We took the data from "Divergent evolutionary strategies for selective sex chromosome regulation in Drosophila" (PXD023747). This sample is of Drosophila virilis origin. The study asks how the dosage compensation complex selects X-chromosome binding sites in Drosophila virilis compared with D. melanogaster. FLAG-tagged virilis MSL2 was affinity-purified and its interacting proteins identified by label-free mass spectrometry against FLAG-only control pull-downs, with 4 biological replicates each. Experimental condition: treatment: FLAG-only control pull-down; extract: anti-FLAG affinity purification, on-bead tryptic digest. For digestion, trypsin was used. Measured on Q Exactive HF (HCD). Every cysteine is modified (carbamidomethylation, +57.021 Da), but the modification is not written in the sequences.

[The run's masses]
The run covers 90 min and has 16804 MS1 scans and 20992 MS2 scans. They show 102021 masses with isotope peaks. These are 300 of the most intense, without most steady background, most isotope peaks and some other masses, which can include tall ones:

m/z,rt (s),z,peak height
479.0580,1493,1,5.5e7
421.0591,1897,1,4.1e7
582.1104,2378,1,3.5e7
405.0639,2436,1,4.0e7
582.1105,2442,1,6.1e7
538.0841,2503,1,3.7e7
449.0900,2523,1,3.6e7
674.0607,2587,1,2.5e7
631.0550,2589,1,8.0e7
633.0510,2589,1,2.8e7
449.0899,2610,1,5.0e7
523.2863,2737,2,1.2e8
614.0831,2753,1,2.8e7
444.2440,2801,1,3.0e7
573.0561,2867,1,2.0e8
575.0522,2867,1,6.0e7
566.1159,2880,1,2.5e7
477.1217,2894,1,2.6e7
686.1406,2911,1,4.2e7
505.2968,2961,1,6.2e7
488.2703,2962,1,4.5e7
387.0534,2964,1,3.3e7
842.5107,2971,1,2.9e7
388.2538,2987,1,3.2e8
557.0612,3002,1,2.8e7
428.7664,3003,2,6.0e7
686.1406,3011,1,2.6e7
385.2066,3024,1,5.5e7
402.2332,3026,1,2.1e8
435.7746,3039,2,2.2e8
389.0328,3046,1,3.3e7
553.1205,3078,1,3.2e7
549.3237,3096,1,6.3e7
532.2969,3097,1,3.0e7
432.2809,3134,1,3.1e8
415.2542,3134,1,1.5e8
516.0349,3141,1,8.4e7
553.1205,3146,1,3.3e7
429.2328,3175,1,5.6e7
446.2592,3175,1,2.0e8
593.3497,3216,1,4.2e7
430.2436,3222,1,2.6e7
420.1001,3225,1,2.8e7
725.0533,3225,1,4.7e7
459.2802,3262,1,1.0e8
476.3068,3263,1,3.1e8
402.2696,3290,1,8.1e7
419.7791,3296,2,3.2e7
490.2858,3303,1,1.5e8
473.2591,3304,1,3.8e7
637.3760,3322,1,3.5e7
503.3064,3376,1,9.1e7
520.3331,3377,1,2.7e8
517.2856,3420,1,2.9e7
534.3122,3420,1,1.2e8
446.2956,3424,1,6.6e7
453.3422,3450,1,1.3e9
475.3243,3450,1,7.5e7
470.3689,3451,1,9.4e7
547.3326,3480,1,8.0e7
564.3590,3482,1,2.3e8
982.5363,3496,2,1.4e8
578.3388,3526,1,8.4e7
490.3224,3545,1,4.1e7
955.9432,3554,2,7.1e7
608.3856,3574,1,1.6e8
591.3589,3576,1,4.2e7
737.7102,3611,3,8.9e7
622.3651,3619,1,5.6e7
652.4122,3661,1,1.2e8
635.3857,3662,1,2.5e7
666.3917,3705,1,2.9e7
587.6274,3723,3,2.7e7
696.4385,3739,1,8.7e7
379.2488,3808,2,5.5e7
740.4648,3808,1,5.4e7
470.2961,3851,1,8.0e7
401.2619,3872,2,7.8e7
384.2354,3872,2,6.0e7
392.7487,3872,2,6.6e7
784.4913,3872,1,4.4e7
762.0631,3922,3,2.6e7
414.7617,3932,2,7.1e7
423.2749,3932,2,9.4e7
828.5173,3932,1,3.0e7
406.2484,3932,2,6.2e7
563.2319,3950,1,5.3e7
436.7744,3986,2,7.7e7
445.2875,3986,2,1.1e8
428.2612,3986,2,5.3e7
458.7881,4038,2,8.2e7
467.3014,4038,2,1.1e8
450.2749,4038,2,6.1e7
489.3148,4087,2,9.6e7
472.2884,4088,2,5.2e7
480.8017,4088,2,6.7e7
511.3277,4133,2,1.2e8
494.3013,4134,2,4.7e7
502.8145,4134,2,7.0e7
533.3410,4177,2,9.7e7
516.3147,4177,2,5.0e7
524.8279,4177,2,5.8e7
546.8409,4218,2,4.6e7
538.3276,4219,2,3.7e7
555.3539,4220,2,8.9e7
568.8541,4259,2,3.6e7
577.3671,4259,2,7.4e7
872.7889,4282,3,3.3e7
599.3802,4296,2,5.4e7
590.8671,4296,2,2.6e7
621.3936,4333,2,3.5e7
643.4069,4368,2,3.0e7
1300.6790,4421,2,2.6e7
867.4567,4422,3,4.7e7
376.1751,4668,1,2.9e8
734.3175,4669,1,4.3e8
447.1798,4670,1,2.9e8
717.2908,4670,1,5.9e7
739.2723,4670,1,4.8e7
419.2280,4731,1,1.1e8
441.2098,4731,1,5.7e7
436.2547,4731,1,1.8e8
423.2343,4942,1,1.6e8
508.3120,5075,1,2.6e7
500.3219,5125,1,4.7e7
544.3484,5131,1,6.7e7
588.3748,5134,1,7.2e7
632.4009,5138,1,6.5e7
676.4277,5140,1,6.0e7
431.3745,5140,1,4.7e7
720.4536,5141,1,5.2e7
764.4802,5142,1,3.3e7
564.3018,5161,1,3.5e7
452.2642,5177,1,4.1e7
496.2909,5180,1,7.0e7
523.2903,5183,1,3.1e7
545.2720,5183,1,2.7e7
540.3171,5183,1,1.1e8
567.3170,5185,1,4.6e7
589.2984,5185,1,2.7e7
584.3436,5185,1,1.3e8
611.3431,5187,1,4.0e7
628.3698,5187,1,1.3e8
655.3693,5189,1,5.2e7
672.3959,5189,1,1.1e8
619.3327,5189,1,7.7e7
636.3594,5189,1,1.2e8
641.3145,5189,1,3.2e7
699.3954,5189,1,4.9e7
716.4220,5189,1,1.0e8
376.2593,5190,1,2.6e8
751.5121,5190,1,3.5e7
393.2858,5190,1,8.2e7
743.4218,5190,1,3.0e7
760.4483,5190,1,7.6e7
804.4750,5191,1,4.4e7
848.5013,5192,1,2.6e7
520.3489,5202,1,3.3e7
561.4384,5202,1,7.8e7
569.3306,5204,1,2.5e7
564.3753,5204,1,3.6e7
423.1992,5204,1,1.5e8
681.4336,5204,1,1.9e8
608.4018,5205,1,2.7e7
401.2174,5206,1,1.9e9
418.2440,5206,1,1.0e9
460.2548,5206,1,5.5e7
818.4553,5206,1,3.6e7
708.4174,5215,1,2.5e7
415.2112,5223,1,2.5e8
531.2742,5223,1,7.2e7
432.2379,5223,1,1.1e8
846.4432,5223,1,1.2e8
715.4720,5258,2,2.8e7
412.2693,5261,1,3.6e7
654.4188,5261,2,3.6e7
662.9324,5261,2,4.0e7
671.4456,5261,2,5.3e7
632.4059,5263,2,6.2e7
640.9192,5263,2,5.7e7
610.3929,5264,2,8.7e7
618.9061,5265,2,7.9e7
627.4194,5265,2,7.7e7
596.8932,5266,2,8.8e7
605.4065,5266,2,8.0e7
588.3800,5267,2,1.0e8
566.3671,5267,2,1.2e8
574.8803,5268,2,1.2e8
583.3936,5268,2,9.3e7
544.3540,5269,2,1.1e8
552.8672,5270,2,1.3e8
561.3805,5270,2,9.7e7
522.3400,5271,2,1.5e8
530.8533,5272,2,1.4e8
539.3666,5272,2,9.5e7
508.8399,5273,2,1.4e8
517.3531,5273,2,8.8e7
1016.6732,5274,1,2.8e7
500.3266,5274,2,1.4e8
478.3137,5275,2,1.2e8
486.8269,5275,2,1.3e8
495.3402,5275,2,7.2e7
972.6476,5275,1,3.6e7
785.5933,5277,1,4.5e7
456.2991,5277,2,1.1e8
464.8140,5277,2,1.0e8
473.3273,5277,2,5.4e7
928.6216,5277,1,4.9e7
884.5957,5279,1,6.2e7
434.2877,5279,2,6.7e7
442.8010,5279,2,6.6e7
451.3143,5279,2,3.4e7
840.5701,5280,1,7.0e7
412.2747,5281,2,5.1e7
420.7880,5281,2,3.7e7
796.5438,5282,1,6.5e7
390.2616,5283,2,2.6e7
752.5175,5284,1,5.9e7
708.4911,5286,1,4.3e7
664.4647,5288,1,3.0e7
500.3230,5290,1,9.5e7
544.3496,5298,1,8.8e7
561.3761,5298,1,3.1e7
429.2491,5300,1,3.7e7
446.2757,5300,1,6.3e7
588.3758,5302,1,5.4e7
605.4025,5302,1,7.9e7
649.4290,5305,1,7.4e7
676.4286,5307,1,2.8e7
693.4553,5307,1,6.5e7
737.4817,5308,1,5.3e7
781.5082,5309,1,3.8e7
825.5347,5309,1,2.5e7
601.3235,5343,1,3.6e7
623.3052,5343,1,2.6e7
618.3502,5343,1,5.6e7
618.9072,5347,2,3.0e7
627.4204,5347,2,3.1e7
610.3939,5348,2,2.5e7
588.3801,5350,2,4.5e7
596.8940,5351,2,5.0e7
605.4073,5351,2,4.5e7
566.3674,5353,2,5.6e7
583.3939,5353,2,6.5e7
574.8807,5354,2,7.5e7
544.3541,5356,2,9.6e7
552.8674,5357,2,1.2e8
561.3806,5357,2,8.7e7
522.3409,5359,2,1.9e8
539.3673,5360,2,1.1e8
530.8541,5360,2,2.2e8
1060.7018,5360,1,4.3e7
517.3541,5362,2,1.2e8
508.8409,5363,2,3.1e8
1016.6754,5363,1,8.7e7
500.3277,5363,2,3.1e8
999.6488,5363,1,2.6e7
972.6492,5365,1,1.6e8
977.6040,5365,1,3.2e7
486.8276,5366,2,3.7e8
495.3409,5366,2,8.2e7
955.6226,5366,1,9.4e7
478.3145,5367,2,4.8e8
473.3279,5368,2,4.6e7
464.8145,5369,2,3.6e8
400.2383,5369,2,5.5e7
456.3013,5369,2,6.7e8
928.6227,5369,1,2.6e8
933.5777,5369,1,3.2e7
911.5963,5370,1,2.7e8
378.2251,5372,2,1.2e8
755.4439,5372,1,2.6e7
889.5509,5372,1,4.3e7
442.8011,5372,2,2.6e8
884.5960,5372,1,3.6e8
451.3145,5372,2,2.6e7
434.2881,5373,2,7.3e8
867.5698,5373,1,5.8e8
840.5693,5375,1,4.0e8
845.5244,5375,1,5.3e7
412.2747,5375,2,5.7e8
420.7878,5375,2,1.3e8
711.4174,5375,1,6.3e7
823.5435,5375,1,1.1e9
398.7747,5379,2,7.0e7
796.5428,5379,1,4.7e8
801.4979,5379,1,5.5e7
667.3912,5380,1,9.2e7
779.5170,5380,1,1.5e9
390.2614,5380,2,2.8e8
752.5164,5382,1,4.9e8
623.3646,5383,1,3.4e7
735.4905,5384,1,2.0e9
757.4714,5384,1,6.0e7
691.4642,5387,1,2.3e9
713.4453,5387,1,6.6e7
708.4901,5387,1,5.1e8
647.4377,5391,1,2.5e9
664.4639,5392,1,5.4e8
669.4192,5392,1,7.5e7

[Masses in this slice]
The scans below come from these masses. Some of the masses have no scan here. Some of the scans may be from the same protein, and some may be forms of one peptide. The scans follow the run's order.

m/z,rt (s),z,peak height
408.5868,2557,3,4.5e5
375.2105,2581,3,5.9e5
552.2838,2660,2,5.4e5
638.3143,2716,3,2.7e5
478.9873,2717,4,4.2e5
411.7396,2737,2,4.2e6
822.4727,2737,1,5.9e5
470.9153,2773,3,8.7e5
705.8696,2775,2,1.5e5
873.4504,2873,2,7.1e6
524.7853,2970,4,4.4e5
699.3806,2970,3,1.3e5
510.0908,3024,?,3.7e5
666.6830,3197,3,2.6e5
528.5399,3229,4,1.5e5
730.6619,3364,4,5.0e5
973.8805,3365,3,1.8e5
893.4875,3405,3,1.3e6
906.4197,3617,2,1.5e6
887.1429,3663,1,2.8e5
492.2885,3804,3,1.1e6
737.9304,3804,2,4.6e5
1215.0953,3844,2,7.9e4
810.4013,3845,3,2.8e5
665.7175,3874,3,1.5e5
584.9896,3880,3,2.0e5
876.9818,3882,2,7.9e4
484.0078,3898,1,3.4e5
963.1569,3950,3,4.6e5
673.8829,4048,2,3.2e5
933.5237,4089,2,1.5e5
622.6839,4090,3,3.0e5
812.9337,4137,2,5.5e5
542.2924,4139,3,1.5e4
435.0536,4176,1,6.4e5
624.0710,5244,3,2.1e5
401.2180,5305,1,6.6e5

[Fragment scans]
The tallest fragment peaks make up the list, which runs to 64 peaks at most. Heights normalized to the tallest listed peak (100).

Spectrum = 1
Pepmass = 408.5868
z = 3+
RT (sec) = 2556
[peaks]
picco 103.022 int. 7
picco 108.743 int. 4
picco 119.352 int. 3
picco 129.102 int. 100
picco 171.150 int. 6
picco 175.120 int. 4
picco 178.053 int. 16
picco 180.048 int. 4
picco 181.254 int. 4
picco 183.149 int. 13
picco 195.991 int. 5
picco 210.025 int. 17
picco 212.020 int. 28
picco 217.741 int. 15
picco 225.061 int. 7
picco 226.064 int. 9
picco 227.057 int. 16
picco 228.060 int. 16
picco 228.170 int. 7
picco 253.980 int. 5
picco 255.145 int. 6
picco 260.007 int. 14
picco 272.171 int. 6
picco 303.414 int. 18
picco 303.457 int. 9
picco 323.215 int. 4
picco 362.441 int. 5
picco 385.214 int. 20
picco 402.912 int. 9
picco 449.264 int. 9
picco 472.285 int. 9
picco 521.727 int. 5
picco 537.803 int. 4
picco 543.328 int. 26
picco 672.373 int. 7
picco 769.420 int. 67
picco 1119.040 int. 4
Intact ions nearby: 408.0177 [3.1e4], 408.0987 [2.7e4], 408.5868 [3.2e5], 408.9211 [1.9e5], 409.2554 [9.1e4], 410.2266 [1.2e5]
Peptide: KVVKPEASIPR, 0.99
Source protein: Coiled-coil domain-containing protein 86 (Dvir\GJ15973, B4MAS9)
Annotated peaks: 769.420 [y7]; 543.328 [y5]; 385.214 [y7++]; 449.264 [y8++]; 402.912 [p-NH3+++]; 472.285 [y4]; 672.373 [y6]; 228.170 [b2]; 255.145 [y2-NH3]; 272.171 [y2]; 175.120 [y1]

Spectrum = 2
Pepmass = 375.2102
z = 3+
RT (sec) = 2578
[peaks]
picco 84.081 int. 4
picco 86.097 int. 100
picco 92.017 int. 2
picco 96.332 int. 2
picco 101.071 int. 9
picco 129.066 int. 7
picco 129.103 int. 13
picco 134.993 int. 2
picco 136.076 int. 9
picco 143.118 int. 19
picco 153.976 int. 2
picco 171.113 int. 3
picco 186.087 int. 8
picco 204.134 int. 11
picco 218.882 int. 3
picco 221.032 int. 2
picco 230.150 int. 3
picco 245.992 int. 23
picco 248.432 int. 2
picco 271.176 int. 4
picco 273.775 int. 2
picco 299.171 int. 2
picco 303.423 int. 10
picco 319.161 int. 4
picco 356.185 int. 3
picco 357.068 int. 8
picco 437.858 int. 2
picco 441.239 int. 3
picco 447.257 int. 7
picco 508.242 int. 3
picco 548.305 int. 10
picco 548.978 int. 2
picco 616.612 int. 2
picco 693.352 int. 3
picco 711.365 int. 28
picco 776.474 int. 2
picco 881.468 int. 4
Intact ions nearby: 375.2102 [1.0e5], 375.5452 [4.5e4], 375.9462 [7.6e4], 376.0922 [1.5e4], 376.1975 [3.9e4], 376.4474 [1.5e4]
Peptide: IGAGIYTKDGK as its M+1 isotope, 0.99
Source protein: Uncharacterized protein, isoform A (Dvir\GJ23255, B4LZI6)
Annotated peaks: 86.097 [immonium L/I]; 711.365 [y6]; 143.118 [a2]; 129.103 [y1-H2O]; 204.134 [y2]; 548.305 [y5]; 136.076 [immonium Y]; 101.071 [GA-CO internal]; 186.087 [GAG internal]; 447.257 [y4]; 129.066 [GA internal]; 271.176 [a4]; 84.081 [immonium K-NH3]; 319.161 [y3]; 881.468 [y8]; 441.239 [y8++]; 508.242 [YTKD internal]; 356.185 [y6++]; 171.113 [b2]; 693.352 [y6-H2O]; 230.150 [TK internal]; 299.171 [b4]

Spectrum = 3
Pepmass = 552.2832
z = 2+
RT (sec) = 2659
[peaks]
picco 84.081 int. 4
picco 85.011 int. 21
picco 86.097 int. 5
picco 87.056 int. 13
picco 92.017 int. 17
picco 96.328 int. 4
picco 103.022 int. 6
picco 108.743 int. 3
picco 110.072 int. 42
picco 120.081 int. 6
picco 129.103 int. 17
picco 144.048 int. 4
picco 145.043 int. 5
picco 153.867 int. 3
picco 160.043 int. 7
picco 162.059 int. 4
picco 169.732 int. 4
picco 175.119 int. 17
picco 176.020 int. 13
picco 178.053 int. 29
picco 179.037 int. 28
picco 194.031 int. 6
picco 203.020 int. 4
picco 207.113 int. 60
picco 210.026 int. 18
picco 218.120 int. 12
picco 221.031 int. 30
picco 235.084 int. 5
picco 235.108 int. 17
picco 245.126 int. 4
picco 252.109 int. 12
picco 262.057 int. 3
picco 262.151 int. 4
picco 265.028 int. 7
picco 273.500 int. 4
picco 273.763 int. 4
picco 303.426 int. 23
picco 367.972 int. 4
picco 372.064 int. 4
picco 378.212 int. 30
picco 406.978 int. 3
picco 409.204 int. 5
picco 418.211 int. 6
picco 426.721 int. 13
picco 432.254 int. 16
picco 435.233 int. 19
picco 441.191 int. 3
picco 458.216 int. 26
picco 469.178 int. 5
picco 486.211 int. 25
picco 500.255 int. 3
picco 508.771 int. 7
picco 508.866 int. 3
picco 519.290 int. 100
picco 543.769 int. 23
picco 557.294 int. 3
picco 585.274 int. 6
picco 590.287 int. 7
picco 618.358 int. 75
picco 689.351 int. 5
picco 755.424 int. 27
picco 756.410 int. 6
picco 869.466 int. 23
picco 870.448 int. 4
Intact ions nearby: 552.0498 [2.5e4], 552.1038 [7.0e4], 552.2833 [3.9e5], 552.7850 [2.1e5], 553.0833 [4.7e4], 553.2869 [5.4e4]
Peptide: SFNHVSGLSR, 0.99
Source protein: Uncharacterized protein (Dvir\GJ22643, B4LZT7)
Annotated peaks: 519.290 [y5]; 618.358 [y6]; 207.113 [a2]; 110.072 [immonium H]; 378.212 [y7++]; 755.424 [y7]; 458.216 [a4]; 486.211 [b4]; 543.769 [p-NH3++]; 869.466 [y8]; 435.233 [y8++]; 235.108 [b2]; 175.119 [y1]; 432.254 [y4]; 426.721 [y8-NH3++]; 87.056 [immonium N]; 252.109 [NH internal]; 508.771 [y9++]; 120.081 [immonium F]; 585.274 [b5]; 469.178 [b4-NH3]; 86.097 [immonium L/I]; 262.151 [y2]; 245.126 [y2-NH3]; 500.255 [y9-NH3++]

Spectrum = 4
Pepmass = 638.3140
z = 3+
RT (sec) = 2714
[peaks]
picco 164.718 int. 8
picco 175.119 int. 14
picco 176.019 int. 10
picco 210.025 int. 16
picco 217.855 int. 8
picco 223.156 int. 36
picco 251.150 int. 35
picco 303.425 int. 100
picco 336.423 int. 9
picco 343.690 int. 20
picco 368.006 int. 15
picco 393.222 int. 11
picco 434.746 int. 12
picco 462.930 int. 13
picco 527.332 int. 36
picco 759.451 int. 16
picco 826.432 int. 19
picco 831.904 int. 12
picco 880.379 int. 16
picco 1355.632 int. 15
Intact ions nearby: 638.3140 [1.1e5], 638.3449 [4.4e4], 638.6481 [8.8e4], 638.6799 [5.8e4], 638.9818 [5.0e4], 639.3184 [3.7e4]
Peptide: HLVAHAGVTFACKECGR, 0.90
Source protein: Uncharacterized protein (Dvir\GJ22643, B4LZT7)
Annotated peaks: 223.156 [a2]; 251.150 [b2]; 343.690 [b7++]; 880.379 [y7]; 1355.632 [y12]; 175.119 [y1]; 831.904 [y15++]; 434.746 [b9-H2O++]; 393.222 [b8++]

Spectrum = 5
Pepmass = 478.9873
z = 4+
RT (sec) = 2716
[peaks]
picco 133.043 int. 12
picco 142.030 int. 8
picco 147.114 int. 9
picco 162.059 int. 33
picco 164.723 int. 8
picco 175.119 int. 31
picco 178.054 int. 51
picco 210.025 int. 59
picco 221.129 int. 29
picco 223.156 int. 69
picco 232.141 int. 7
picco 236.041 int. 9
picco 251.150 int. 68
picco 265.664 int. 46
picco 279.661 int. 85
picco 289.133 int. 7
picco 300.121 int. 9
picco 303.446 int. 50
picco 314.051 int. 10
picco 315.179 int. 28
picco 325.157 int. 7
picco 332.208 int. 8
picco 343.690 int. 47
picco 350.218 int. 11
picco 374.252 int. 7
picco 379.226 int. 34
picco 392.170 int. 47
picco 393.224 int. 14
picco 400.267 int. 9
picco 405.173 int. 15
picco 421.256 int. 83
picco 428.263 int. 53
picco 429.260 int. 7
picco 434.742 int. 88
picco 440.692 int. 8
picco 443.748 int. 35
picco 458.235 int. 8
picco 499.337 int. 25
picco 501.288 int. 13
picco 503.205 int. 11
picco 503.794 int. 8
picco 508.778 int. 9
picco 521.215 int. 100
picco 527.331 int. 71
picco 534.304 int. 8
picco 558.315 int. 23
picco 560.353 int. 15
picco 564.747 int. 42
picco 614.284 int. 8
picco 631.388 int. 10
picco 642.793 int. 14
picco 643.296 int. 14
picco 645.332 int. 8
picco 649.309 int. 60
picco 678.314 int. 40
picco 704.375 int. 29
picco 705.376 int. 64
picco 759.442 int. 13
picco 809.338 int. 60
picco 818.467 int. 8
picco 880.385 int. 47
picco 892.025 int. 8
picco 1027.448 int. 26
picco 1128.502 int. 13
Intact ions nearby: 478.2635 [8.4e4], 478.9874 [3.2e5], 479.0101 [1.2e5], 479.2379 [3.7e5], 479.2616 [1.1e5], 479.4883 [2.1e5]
The same neutral mass as scan 4, at another charge and at about the same time. Shared peaks include that scan's b2, b7++, b8++, y1 and y7.
Peptide: HLVAHAGVTFACKECGR, 0.99
Source protein: Uncharacterized protein (Dvir\GJ22643, B4LZT7)
Annotated peaks: 521.215 [y4]; 434.742 [b9-H2O++]; 279.661 [b5++]; 421.256 [b4]; 223.156 [a2]; 251.150 [b2]; 809.338 [y6]; 649.309 [y5]; 343.690 [b7++]; 392.170 [y3]; 880.385 [y7]; 564.747 [y9++]; 678.314 [y12++]; 443.748 [b9++]; 175.119 [y1]; 315.179 [b6++]; 1027.448 [y8]; 558.315 [b5]; 405.173 [y6++]; 393.224 [b8++]; 643.296 [y11++ isotope]; 642.793 [y11++]; 1128.502 [y9]; 133.043 [immonium C(cam)]; 503.205 [y4-H2O]; 350.218 [b3]; 440.692 [y7++]; 614.284 [y10++]; 332.208 [b3-H2O]; 289.133 [CK internal]; 325.157 [y5++]; 232.141 [y2]

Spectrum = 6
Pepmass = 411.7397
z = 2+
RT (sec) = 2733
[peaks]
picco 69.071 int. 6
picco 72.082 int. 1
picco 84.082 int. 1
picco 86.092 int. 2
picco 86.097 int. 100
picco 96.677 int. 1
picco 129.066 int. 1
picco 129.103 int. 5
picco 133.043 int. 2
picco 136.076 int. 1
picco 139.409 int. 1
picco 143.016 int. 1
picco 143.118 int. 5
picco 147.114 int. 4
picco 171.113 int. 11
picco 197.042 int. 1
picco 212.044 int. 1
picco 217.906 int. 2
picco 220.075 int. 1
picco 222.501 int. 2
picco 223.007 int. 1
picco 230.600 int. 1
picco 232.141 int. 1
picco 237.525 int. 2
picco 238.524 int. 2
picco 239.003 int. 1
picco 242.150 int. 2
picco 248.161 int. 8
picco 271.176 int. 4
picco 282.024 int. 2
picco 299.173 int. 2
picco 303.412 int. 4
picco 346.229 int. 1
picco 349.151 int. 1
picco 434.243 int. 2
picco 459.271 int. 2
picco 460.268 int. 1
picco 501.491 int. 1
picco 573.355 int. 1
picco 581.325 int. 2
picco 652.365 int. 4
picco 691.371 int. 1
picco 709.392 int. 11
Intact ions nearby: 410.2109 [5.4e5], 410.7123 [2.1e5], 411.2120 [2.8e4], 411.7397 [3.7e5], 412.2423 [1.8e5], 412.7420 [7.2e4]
Peptide: IGAGIYTK, 0.99
Source protein: Uncharacterized protein, isoform A (Dvir\GJ23255, B4LZI6)
Annotated peaks: 86.097 [immonium L/I]; 171.113 [b2]; 709.392 [y7]; 248.161 [y2]; 129.103 [y1-H2O]; 143.118 [a2]; 652.365 [y6]; 271.176 [a4]; 147.114 [y1]; 581.325 [y5]; 299.173 [b4]; 242.150 [b3]; 84.082 [immonium K-NH3]; 691.371 [y7-H2O]; 136.076 [immonium Y]; 129.066 [GA internal]

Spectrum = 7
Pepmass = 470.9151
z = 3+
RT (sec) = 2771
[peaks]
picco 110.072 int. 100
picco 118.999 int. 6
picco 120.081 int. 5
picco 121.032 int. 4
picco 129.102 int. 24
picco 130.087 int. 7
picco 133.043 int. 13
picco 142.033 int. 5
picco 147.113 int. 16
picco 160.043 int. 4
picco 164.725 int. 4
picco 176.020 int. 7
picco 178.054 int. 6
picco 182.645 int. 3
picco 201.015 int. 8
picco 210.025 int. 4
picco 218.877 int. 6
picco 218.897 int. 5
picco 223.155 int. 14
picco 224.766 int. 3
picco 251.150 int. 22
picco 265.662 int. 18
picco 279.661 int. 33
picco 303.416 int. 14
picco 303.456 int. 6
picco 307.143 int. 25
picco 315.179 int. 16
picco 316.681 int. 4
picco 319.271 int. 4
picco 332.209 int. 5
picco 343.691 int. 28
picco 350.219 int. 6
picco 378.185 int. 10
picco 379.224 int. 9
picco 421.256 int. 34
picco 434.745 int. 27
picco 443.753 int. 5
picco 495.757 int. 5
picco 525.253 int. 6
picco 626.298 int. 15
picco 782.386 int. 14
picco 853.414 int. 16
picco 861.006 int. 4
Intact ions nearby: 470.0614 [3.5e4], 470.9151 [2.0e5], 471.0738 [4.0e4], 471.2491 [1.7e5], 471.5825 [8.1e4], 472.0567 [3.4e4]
Against scan 5, this peptide measures about 502.20 Da lighter. The peaks in common include scan 5's b2, b3, b4, b5++, b6++, b7++ and b9++. Moved by the same mass: that scan's y5 to 147.113 (y1 here), y6 to 307.143 (y2 here), y7 to 378.185 (y3 here), y8 to 525.253 (y4 here), y9 to 626.298 (y5 here).
Peptide: HLVAHAGVTFACK, 0.99
Source protein: Uncharacterized protein (Dvir\GJ22643, B4LZT7)
Annotated peaks: 110.072 [immonium H]; 421.256 [b4]; 279.661 [b5++]; 343.691 [b7++]; 434.745 [b9-H2O++]; 307.143 [y2]; 129.102 [y1-H2O]; 251.150 [b2]; 315.179 [b6++]; 853.414 [y8]; 147.113 [y1]; 626.298 [y5]; 223.155 [a2]; 782.386 [y7]; 133.043 [immonium C(cam)]; 378.185 [y3]; 130.087 [y1-NH3]; 525.253 [y4]; 350.219 [b3]; 443.753 [b9++]; 332.209 [b3-H2O]; 120.081 [immonium F]

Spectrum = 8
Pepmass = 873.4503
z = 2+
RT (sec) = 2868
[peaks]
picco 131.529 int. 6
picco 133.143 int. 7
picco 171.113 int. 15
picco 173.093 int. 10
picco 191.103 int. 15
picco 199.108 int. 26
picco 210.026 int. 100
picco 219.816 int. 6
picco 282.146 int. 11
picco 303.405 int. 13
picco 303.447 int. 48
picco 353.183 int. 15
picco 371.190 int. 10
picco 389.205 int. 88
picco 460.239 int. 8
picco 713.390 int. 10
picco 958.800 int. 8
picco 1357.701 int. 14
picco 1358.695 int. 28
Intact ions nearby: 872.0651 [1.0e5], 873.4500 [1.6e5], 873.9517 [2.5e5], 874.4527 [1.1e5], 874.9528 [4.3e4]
Peptide: LKEEAAATTSAAAAAPTTA, 0.60; alternatively another sequence or form, 0.40
Source protein: Uncharacterized protein, isoform A (Dvir\GJ23255, B4LZI6), if the peptide is right
Annotated peaks: 389.205 [y4]; 191.103 [y2]; 1357.701 [b15]; 371.190 [y4-H2O]; 713.390 [b7]; 173.093 [y2-H2O]; 460.239 [y5]

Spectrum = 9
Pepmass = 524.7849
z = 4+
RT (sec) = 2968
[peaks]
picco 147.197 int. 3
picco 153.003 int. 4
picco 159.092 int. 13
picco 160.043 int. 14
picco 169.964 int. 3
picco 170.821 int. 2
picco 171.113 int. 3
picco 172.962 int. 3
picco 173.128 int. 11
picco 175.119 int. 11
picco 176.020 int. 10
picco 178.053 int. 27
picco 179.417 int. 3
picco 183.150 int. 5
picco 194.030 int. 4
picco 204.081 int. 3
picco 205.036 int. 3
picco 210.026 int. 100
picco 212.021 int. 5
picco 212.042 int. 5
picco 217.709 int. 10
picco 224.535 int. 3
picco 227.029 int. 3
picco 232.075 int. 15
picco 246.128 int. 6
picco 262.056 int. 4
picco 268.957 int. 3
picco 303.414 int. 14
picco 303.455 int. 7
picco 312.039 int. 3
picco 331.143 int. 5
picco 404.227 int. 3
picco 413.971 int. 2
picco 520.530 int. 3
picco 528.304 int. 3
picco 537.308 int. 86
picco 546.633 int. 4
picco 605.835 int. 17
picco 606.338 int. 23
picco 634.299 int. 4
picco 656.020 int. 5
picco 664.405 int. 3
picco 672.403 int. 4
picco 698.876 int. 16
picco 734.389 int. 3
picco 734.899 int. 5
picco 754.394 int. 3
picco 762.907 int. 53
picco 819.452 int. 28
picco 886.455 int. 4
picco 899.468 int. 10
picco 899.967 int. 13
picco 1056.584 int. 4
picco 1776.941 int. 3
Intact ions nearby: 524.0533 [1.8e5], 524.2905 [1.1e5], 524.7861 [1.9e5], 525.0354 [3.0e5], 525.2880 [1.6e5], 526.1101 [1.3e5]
Peptide: KVACIGAWHPSRVSTTVAR, 0.90
Source protein: Uncharacterized protein, isoform A (Dvir\GJ23255, B4LZI6)
Annotated peaks: 537.308 [y10++]; 762.907 [y14++]; 819.452 [y15++]; 606.338 [y11++ isotope]; 605.835 [y11++]; 698.876 [y12++]; 232.075 [AC internal]; 159.092 [immonium W]; 899.967 [y16++ isotope]; 175.119 [y1]; 899.468 [y16++]; 331.143 [VAC internal]; 886.455 [b8]; 1056.584 [y10-NH3]; 546.633 [y15+++]; 528.304 [y10-H2O++]; 734.389 [y13++]; 520.530 [p-NH3++++]; 754.394 [y14-NH3++]; 171.113 [VA internal]; 404.227 [y11+++]; 204.081 [AC-CO internal]

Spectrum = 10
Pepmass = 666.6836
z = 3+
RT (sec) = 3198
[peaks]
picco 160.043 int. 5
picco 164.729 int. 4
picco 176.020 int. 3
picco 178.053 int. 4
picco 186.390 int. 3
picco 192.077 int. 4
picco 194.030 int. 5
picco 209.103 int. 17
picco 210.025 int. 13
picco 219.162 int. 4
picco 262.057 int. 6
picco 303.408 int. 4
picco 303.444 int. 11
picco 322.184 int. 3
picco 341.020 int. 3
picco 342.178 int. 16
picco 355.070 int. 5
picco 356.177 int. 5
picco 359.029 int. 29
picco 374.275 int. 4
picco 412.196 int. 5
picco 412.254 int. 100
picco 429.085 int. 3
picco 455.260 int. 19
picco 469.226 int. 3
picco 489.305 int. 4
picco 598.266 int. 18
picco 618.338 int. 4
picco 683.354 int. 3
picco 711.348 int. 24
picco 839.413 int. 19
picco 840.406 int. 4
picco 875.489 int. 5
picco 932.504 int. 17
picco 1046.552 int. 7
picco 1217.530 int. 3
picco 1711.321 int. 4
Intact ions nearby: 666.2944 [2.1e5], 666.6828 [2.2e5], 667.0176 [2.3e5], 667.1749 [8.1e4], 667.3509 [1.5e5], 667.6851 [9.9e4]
Peptide: AHIM[Oxidation]EIQLNGGSIEDKVK, 0.99
Source protein: Uncharacterized protein, isoform A (Dvir\GJ23255, B4LZI6)
Annotated peaks: 711.348 [b6]; 839.413 [b7]; 598.266 [b5]; 932.504 [y9]; 209.103 [b2]; 342.178 [LNGG internal]; 1046.552 [y10]; 356.177 [b6++]; 875.489 [y8]; 489.305 [y4]; 374.275 [y3]; 618.338 [y5]; 469.226 [b4]; 683.354 [a6]; 322.184 [b3]

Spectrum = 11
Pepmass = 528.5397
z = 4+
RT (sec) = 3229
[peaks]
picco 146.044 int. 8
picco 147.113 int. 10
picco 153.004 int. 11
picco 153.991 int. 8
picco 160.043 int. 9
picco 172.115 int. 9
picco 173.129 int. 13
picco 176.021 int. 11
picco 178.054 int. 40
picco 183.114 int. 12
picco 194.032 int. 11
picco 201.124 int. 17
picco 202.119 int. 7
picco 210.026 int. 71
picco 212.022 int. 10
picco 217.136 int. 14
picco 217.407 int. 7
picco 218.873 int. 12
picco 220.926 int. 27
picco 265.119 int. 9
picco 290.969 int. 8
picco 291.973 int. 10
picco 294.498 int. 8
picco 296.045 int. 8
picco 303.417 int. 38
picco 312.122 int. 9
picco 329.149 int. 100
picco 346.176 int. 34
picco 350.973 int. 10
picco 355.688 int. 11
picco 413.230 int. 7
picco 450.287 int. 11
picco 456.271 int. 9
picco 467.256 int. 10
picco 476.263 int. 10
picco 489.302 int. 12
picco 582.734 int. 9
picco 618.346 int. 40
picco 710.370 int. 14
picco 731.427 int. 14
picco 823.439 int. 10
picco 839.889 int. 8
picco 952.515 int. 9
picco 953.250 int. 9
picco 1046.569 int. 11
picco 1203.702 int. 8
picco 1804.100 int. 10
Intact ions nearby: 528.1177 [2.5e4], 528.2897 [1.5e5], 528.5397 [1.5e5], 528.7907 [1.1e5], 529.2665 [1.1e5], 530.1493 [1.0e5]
Peptide: KAHIMEIQLNGGSIEDKVK as its M+1 isotope, 0.90
Source protein: Uncharacterized protein, isoform A (Dvir\GJ23255, B4LZI6)
Annotated peaks: 618.346 [y5]; 710.370 [b6]; 731.427 [y6]; 183.114 [b2-NH3]; 489.302 [y4]; 355.688 [b6++]; 450.287 [b4]; 1046.569 [b9-H2O]; 476.263 [b8++]; 147.113 [y1]; 823.439 [b7]; 467.256 [b8-H2O++]

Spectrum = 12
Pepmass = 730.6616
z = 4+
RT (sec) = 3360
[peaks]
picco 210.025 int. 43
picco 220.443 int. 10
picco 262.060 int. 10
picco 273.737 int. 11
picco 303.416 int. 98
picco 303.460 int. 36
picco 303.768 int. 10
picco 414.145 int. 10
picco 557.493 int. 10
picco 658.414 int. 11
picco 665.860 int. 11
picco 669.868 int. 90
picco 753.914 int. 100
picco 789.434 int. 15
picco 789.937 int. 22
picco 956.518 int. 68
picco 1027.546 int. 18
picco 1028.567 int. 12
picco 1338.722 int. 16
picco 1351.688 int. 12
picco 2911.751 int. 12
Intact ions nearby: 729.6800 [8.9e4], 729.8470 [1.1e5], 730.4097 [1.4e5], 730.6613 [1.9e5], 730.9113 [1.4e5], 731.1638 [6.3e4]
Peptide: LKTITTPETTAALAPAPITAPKPTTEQR as its M+1 isotope, 0.60; alternatively another sequence or form, 0.40
Source protein: Uncharacterized protein (Dvir\GJ22643, B4LZT7), if the peptide is right
Annotated peaks: 753.914 [y14++]; 669.868 [y12++]; 956.518 [y8]; 789.937 [y15++ isotope]; 1027.546 [y9]; 1338.722 [y12]; 789.434 [y15++]; 658.414 [b6]

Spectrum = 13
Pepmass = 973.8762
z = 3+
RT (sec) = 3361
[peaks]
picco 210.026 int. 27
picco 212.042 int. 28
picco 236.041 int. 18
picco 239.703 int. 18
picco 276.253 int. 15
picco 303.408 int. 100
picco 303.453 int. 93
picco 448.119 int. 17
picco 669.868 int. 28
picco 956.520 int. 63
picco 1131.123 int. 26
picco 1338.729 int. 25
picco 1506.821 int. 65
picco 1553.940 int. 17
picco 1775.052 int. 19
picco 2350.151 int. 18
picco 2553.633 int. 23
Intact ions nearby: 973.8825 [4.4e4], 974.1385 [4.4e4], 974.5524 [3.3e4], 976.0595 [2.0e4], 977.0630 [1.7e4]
Peptide: LKTITTPETTAALAPAPITAPKPTTEQR as its M+1 isotope, 0.60; alternatively another sequence or form, 0.40
Source protein: Uncharacterized protein (Dvir\GJ22643, B4LZT7), if the peptide is right
Annotated peaks: 1506.821 [y14]; 956.520 [y8]; 669.868 [y12++]; 1131.123 [y22++]; 1338.729 [y12]

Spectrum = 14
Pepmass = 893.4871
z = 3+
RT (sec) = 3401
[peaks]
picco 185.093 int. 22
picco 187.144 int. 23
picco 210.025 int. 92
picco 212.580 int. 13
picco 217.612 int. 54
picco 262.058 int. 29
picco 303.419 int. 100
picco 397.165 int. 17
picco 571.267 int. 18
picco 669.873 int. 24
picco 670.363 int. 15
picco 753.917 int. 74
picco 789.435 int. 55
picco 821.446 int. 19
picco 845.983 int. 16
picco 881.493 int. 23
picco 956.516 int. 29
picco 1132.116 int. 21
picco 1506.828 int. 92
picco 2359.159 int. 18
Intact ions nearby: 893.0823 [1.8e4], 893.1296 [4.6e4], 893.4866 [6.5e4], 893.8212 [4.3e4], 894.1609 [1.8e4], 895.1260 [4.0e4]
Peptide: TITTPETTAALAPAPITAPKPTTEQR as its M+1 isotope, 0.60; alternatively another sequence or form, 0.40
Source protein: Uncharacterized protein (Dvir\GJ22643, B4LZT7), if the peptide is right
Annotated peaks: 1506.828 [y14]; 753.917 [y14++]; 789.435 [y15++]; 956.516 [y8]; 669.873 [y12++]; 881.493 [y17++]; 187.144 [a2]; 845.983 [y16++]

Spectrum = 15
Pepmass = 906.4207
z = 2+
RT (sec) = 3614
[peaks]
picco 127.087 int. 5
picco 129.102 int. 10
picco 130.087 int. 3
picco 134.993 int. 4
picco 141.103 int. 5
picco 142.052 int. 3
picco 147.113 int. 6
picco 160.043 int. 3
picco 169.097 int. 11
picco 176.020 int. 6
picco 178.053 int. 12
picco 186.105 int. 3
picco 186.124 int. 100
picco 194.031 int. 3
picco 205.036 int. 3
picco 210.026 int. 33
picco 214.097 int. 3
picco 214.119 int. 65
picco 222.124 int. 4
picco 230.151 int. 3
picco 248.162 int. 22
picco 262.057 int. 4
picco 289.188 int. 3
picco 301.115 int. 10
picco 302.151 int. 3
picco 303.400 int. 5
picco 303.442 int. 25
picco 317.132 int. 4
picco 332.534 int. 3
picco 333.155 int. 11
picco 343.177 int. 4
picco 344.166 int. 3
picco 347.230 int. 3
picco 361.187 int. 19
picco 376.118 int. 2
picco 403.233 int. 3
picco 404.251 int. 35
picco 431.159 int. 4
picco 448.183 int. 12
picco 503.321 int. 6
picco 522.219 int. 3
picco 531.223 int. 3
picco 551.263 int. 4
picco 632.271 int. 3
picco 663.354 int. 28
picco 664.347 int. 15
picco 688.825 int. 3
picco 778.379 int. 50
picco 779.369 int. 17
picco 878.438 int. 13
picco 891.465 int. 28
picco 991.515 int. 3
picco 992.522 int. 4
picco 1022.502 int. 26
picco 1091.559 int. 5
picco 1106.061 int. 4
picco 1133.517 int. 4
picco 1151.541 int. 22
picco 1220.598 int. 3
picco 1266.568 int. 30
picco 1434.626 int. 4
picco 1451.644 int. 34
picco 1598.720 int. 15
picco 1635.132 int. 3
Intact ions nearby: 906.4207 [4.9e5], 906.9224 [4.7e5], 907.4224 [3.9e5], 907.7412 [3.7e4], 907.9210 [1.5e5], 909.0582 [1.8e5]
Peptide: NVFGQDEMIDCVGVTK, 0.99
Source protein: Uncharacterized protein, isoform A (Dvir\GJ23255, B4LZI6)
Annotated peaks: 186.124 [a2]; 214.119 [b2]; 778.379 [y7]; 404.251 [y4]; 1451.644 [y13]; 1266.568 [y11]; 891.465 [y8]; 663.354 [y6]; 1022.502 [y9]; 248.162 [y2]; 1151.541 [y10]; 361.187 [b3]; 1598.720 [y14]; 448.183 [FGQD internal]; 333.155 [FGQ internal]; 301.115 [GQD internal]; 129.102 [y1-H2O]; 147.113 [y1]; 503.321 [y5]; 1434.626 [y13-NH3]; 1133.517 [y10-H2O]; 343.177 [b3-H2O]; 688.825 [y12-H2O++]; 347.230 [y3]; 130.087 [y1-NH3]; 344.166 [b3-NH3]; 230.151 [y2-H2O]; 376.118 [DEM internal]

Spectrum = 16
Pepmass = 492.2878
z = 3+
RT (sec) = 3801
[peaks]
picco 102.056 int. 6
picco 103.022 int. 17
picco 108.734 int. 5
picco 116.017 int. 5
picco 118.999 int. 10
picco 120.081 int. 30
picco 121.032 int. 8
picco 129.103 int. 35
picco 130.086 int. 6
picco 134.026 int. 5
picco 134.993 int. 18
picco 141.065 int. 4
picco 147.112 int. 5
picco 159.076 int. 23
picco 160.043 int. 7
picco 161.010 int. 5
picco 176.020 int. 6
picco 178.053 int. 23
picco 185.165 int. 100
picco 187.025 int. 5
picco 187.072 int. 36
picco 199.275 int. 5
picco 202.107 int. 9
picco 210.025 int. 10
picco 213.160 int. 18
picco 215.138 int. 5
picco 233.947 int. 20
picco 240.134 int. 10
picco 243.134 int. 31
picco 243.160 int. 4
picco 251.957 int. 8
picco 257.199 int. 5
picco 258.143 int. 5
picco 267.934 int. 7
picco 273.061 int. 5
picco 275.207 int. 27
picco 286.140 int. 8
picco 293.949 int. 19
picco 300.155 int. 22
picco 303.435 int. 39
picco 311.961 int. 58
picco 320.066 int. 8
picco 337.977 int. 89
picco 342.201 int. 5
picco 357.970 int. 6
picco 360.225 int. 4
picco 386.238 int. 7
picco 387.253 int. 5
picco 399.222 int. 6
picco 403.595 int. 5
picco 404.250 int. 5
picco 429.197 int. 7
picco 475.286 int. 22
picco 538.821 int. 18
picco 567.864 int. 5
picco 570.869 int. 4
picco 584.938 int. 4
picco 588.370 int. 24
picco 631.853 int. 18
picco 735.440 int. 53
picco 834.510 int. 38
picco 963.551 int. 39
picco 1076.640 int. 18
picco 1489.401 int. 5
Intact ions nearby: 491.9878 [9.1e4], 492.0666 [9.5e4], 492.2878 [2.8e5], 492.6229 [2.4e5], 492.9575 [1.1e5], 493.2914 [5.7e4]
Peptide: LVGELEVFLAEKK, 0.99
Source protein: Uncharacterized protein (Dvir\GJ22643, B4LZT7)
Annotated peaks: 185.165 [a2]; 735.440 [y6]; 963.551 [y8]; 834.510 [y7]; 187.072 [GE internal]; 129.103 [y1-H2O]; 243.134 [EL internal]; 120.081 [immonium F]; 275.207 [y2]; 588.370 [y5]; 159.076 [GE-CO internal]; 475.286 [y4]; 300.155 [GEL internal]; 1076.640 [y9]; 538.821 [y9++]; 631.853 [y11++]; 213.160 [b2]; 240.134 [EK-H2O internal]; 286.140 [VGE internal]; 429.197 [GELE internal]; 386.238 [y3-H2O]; 130.086 [y1-NH3]; 399.222 [b4]; 102.056 [immonium E]; 147.112 [y1]; 404.250 [y3]; 215.138 [EL-CO internal]; 342.201 [LEV internal]; 258.143 [EK internal]; 257.199 [y2-H2O]; 360.225 [VFL internal]

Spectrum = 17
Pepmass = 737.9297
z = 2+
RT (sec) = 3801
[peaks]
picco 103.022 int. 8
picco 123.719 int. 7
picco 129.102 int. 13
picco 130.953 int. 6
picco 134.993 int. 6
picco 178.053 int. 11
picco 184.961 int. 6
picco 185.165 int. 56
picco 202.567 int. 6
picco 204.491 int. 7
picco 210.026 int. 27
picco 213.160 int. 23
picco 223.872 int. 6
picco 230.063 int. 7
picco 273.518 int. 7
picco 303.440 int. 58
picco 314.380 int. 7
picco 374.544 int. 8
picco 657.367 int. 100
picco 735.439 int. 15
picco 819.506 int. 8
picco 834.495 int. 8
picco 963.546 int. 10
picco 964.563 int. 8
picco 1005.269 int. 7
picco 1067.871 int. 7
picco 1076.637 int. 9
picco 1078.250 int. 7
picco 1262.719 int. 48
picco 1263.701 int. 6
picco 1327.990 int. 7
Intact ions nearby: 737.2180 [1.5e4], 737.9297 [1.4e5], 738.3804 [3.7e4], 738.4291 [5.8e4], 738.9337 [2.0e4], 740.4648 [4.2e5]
The same neutral mass as scan 16, in a different charge state and at about the same time. Shared peaks include that scan's b2, y6, y7, y8 and y9.
Peptide: LVGELEVFLAEKK, 0.90
Source protein: Uncharacterized protein (Dvir\GJ22643, B4LZT7)
Annotated peaks: 185.165 [a2]; 1262.719 [y11]; 213.160 [b2]; 735.439 [y6]; 129.102 [y1-H2O]; 963.546 [y8]; 1076.637 [y9]; 834.495 [y7]

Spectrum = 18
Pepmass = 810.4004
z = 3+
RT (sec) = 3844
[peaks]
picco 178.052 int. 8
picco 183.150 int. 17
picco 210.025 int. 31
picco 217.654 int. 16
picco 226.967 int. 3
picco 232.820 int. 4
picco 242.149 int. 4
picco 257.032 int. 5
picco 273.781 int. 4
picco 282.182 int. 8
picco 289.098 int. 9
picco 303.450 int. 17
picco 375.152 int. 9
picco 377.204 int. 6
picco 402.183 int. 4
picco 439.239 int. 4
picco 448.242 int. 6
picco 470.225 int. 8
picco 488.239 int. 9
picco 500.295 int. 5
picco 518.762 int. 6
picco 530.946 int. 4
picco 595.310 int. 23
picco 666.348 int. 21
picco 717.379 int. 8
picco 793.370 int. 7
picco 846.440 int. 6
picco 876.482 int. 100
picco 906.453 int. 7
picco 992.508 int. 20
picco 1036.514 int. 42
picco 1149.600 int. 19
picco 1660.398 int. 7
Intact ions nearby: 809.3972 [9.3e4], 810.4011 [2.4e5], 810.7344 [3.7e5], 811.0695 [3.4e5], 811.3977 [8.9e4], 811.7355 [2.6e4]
Peptide: ASDTLKTFQCQLCPIAFATEK, 0.99
Source protein: Uncharacterized protein (Dvir\GJ22643, B4LZT7)
Annotated peaks: 876.482 [y8]; 1036.514 [y9]; 595.310 [y5]; 666.348 [y6]; 992.508 [b9]; 1149.600 [y10]; 289.098 [QC internal]; 488.239 [b5]; 375.152 [b4]; 717.379 [b7]; 470.225 [b5-H2O]; 282.182 [PIA internal]; 518.762 [y9++]; 448.242 [y4]; 846.440 [b8-H2O]; 377.204 [y3]; 402.183 [CQL internal]; 242.149 [QL internal]

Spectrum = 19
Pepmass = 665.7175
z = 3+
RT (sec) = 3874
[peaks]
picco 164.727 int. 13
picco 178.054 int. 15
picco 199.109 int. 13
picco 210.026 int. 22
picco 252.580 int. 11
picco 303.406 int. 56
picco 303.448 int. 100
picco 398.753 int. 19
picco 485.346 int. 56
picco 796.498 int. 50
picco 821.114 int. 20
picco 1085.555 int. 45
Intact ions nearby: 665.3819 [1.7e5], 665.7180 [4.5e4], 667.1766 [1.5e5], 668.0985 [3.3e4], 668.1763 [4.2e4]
Peptide: KAGLWETLGELPVDPKLK as its M+1 isotope, 0.60; alternatively another sequence or form, 0.40
Source protein: Uncharacterized protein (Dvir\GJ22643, B4LZT7), if the peptide is right
Annotated peaks: 485.346 [y4]; 796.498 [y7]; 1085.555 [b10]; 398.753 [y7++]

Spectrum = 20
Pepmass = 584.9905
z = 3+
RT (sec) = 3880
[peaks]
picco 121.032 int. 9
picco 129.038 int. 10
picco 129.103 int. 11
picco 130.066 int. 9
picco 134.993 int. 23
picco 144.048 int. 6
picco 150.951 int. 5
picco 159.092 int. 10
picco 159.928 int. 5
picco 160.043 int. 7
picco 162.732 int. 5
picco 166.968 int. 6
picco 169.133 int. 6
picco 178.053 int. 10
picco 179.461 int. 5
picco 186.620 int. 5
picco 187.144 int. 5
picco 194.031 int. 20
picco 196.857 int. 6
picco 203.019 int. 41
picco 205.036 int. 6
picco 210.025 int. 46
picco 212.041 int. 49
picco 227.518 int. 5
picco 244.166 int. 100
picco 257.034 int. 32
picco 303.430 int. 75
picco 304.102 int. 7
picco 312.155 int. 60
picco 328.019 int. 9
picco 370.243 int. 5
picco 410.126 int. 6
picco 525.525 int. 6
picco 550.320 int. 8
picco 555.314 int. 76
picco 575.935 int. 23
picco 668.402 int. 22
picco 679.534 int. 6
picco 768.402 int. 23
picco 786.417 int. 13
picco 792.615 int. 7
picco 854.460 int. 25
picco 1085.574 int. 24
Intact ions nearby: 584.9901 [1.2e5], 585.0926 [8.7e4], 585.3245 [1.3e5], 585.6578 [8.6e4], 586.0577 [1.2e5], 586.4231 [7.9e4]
Peptide: KAGLWETLGELPVDPK, 0.90
Source protein: Uncharacterized protein (Dvir\GJ22643, B4LZT7)
Annotated peaks: 244.166 [y2]; 555.314 [y5]; 312.155 [PVD internal]; 854.460 [y8]; 1085.574 [b10]; 768.402 [b7-H2O]; 668.402 [y6]; 786.417 [b7]; 129.103 [y1-H2O]; 159.092 [immonium W]; 370.243 [b4]

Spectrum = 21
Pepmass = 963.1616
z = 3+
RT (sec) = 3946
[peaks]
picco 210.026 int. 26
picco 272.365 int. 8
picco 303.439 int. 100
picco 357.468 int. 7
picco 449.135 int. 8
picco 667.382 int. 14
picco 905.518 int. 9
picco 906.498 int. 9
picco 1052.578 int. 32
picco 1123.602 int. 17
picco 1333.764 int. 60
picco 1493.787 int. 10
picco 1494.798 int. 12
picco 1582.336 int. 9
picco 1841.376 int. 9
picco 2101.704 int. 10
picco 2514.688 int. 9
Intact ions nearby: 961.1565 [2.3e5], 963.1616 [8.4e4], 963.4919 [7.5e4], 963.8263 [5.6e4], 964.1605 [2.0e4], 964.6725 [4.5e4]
Peptide: ASDTLKTFQCQLCPIAFATEKTLSR as its M+1 isotope, 0.60; alternatively another sequence or form, 0.40
Source protein: Uncharacterized protein (Dvir\GJ22643, B4LZT7), if the peptide is right
Annotated peaks: 1333.764 [y12]; 1052.578 [y9]; 1123.602 [y10]; 667.382 [y12++]; 1494.798 [y13 isotope]; 1493.787 [y13]; 905.518 [y8]

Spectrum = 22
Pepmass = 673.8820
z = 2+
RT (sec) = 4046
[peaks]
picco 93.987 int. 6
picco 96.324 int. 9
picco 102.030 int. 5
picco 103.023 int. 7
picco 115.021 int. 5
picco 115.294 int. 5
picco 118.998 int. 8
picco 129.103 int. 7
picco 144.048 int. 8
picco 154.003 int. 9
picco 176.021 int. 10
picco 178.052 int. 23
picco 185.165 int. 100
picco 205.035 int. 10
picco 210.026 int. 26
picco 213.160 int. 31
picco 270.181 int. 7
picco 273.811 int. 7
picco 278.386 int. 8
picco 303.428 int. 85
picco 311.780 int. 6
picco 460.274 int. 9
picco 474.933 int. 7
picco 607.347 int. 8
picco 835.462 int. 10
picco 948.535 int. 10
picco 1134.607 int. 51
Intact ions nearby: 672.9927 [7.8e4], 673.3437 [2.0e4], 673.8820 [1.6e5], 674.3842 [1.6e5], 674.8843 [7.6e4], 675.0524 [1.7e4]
Against scan 16, the neutral mass is about 128.09 Da lighter. The peaks in common include scan 16's b2. Shifted by that mass: that scan's y5 to 460.274 (y4 here), y6 to 607.347 (y5 here), y8 to 835.462 (y7 here), y9 to 948.535 (y8 here).
Peptide: LVGELEVFLAEK, 0.99
Source protein: Uncharacterized protein (Dvir\GJ22643, B4LZT7)
Annotated peaks: 185.165 [a2]; 1134.607 [y10]; 213.160 [b2]; 835.462 [y7]; 948.535 [y8]; 460.274 [y4]; 607.347 [y5]; 270.181 [b3]; 129.103 [y1-H2O]

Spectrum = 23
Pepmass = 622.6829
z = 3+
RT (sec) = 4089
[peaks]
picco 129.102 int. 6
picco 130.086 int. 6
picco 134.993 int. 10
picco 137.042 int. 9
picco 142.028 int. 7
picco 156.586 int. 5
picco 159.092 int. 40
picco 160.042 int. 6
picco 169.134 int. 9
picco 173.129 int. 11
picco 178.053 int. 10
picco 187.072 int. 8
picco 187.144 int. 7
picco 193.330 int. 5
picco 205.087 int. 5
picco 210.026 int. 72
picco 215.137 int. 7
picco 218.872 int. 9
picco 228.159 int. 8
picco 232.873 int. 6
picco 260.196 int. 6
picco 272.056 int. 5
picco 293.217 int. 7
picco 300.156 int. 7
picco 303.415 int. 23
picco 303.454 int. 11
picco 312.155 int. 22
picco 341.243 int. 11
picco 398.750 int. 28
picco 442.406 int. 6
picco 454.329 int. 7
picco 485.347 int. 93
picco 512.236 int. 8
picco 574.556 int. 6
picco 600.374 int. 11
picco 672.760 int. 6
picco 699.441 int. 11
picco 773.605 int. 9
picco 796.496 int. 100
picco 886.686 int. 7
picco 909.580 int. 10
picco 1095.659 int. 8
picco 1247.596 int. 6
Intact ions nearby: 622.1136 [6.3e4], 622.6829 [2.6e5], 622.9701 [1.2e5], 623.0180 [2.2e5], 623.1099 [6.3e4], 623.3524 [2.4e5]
Peptide: AGLWETLGELPVDPKLK, 0.90
Source protein: Uncharacterized protein (Dvir\GJ22643, B4LZT7)
Annotated peaks: 796.496 [y7]; 485.347 [y4]; 159.092 [immonium W]; 398.750 [y7++]; 312.155 [PVD internal]; 600.374 [y5]; 699.441 [y6]; 909.580 [y8]; 187.072 [GE internal]; 300.156 [LGE internal]; 260.196 [y2]; 129.102 [y1-H2O]; 130.086 [y1-NH3]

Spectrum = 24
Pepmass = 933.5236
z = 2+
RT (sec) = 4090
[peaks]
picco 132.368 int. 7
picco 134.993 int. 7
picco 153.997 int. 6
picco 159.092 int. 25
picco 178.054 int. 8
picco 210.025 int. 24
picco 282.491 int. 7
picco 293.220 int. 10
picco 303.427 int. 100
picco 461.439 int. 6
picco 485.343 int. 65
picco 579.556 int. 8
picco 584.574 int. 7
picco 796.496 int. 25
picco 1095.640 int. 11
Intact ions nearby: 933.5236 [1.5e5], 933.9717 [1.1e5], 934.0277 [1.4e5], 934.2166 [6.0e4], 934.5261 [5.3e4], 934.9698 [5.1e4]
Peptide: AGLWETLGELPVDPKLK, 0.60; alternatively another sequence or form, 0.40
Source protein: Uncharacterized protein (Dvir\GJ22643, B4LZT7), if the peptide is right
Annotated peaks: 485.343 [y4]; 796.496 [y7]; 159.092 [immonium W]; 1095.640 [y10]

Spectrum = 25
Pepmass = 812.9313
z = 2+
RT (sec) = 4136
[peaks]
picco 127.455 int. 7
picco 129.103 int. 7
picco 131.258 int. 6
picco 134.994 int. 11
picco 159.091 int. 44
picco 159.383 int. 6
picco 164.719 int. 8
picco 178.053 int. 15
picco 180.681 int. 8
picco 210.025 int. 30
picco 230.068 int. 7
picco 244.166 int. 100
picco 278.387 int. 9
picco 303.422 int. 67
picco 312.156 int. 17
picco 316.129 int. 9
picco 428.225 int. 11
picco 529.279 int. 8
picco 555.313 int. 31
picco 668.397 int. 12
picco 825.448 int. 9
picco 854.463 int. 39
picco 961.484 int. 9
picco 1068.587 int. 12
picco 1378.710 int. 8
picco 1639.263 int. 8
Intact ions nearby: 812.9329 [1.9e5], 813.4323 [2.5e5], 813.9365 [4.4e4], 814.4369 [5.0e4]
Compared with scan 20, the neutral mass is about 128.10 Da lighter. The peaks in common include scan 20's y2, y5, y6 and y8.
Peptide: AGLWETLGELPVDPK, 0.90
Source protein: Uncharacterized protein (Dvir\GJ22643, B4LZT7)
Annotated peaks: 244.166 [y2]; 159.091 [immonium W]; 854.463 [y8]; 555.313 [y5]; 312.156 [PVD internal]; 1068.587 [y10]; 668.397 [y6]; 428.225 [b4]; 316.129 [WE internal]; 129.103 [y1-H2O]

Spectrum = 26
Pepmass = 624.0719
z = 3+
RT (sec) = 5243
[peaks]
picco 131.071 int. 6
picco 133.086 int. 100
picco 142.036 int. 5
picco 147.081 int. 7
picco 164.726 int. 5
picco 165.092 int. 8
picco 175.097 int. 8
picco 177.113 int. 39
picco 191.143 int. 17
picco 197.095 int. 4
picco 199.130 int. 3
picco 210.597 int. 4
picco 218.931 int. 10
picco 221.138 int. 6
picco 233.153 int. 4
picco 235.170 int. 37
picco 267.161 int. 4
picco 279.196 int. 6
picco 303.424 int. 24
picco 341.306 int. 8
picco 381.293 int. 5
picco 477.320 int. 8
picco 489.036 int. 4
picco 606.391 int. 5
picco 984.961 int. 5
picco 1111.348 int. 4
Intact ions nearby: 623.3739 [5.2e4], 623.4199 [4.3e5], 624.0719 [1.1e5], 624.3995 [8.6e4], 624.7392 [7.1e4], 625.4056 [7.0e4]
Peptide: no reliable match

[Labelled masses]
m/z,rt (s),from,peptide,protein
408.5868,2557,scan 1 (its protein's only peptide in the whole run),KVVKPEASIPR,Coiled-coil domain-containing protein 86 (B4MAS9) (rests on one peptide)
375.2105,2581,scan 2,IGAGIYTKDGK as its M+1 isotope,"Uncharacterized protein, isoform A (B4LZI6)"
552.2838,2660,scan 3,SFNHVSGLSR,Uncharacterized protein (B4LZT7)
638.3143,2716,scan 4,HLVAHAGVTFACKECGR,Uncharacterized protein (B4LZT7)
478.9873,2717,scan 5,HLVAHAGVTFACKECGR,Uncharacterized protein (B4LZT7)
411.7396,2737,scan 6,IGAGIYTK,"Uncharacterized protein, isoform A (B4LZI6)"
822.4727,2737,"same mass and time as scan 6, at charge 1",IGAGIYTK,"Uncharacterized protein, isoform A (B4LZI6)"
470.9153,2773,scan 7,HLVAHAGVTFACK,Uncharacterized protein (B4LZT7)
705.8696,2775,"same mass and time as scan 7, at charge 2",HLVAHAGVTFACK,Uncharacterized protein (B4LZT7)
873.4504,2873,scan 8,LKEEAAATTSAAAAAPTTA (uncertain),"Uncharacterized protein, isoform A (B4LZI6), if the peptide is right"
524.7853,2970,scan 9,KVACIGAWHPSRVSTTVAR,"Uncharacterized protein, isoform A (B4LZI6)"
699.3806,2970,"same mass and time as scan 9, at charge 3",KVACIGAWHPSRVSTTVAR,"Uncharacterized protein, isoform A (B4LZI6)"
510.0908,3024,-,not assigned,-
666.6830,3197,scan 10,AHIM[Oxidation]EIQLNGGSIEDKVK,"Uncharacterized protein, isoform A (B4LZI6)"
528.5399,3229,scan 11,KAHIMEIQLNGGSIEDKVK as its M+1 isotope,"Uncharacterized protein, isoform A (B4LZI6)"
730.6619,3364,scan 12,LKTITTPETTAALAPAPITAPKPTTEQR as its M+1 isotope (uncertain),"Uncharacterized protein (B4LZT7), if the peptide is right"
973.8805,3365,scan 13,LKTITTPETTAALAPAPITAPKPTTEQR as its M+1 isotope (uncertain),"Uncharacterized protein (B4LZT7), if the peptide is right"
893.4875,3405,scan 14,TITTPETTAALAPAPITAPKPTTEQR as its M+1 isotope (uncertain),"Uncharacterized protein (B4LZT7), if the peptide is right"
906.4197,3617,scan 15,NVFGQDEMIDCVGVTK,"Uncharacterized protein, isoform A (B4LZI6)"
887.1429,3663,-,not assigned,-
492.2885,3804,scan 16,LVGELEVFLAEKK,Uncharacterized protein (B4LZT7)
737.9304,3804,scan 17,LVGELEVFLAEKK,Uncharacterized protein (B4LZT7)
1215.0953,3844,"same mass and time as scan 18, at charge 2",ASDTLKTFQCQLCPIAFATEK,Uncharacterized protein (B4LZT7)
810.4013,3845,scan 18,ASDTLKTFQCQLCPIAFATEK,Uncharacterized protein (B4LZT7)
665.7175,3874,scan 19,KAGLWETLGELPVDPKLK as its M+1 isotope (uncertain),"Uncharacterized protein (B4LZT7), if the peptide is right"
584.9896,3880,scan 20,KAGLWETLGELPVDPK,Uncharacterized protein (B4LZT7)
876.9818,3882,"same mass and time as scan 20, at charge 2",KAGLWETLGELPVDPK,Uncharacterized protein (B4LZT7)
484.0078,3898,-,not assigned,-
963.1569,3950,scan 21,ASDTLKTFQCQLCPIAFATEKTLSR as its M+1 isotope (uncertain),"Uncharacterized protein (B4LZT7), if the peptide is right"
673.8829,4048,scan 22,LVGELEVFLAEK,Uncharacterized protein (B4LZT7)
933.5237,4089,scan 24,AGLWETLGELPVDPKLK (uncertain),"Uncharacterized protein (B4LZT7), if the peptide is right"
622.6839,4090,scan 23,AGLWETLGELPVDPKLK,Uncharacterized protein (B4LZT7)
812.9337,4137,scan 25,AGLWETLGELPVDPK,Uncharacterized protein (B4LZT7)
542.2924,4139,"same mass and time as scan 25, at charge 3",AGLWETLGELPVDPK,Uncharacterized protein (B4LZT7)
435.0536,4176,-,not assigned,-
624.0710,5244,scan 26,not assigned,-
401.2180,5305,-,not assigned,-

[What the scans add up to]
- Scans 2, 6, 9, 10, 11 and 15: 6 peptides of Uncharacterized protein, isoform A (Dvir\GJ23255, B4LZI6). These scans cover residues 177-195, 209-224, 250-268 and 287-297 of its 415 residues. Scan 8 may belong here too.
- Scans 3, 4, 5, 7, 16, 17, 18, 20, 22, 23 and 25: 9 peptides of Uncharacterized protein (Dvir\GJ22643, B4LZT7). These scans cover residues 196-225, 438-458 and 573-599 of its 636 residues. Scans 12, 13, 14, 19, 21 and 24 may belong here too.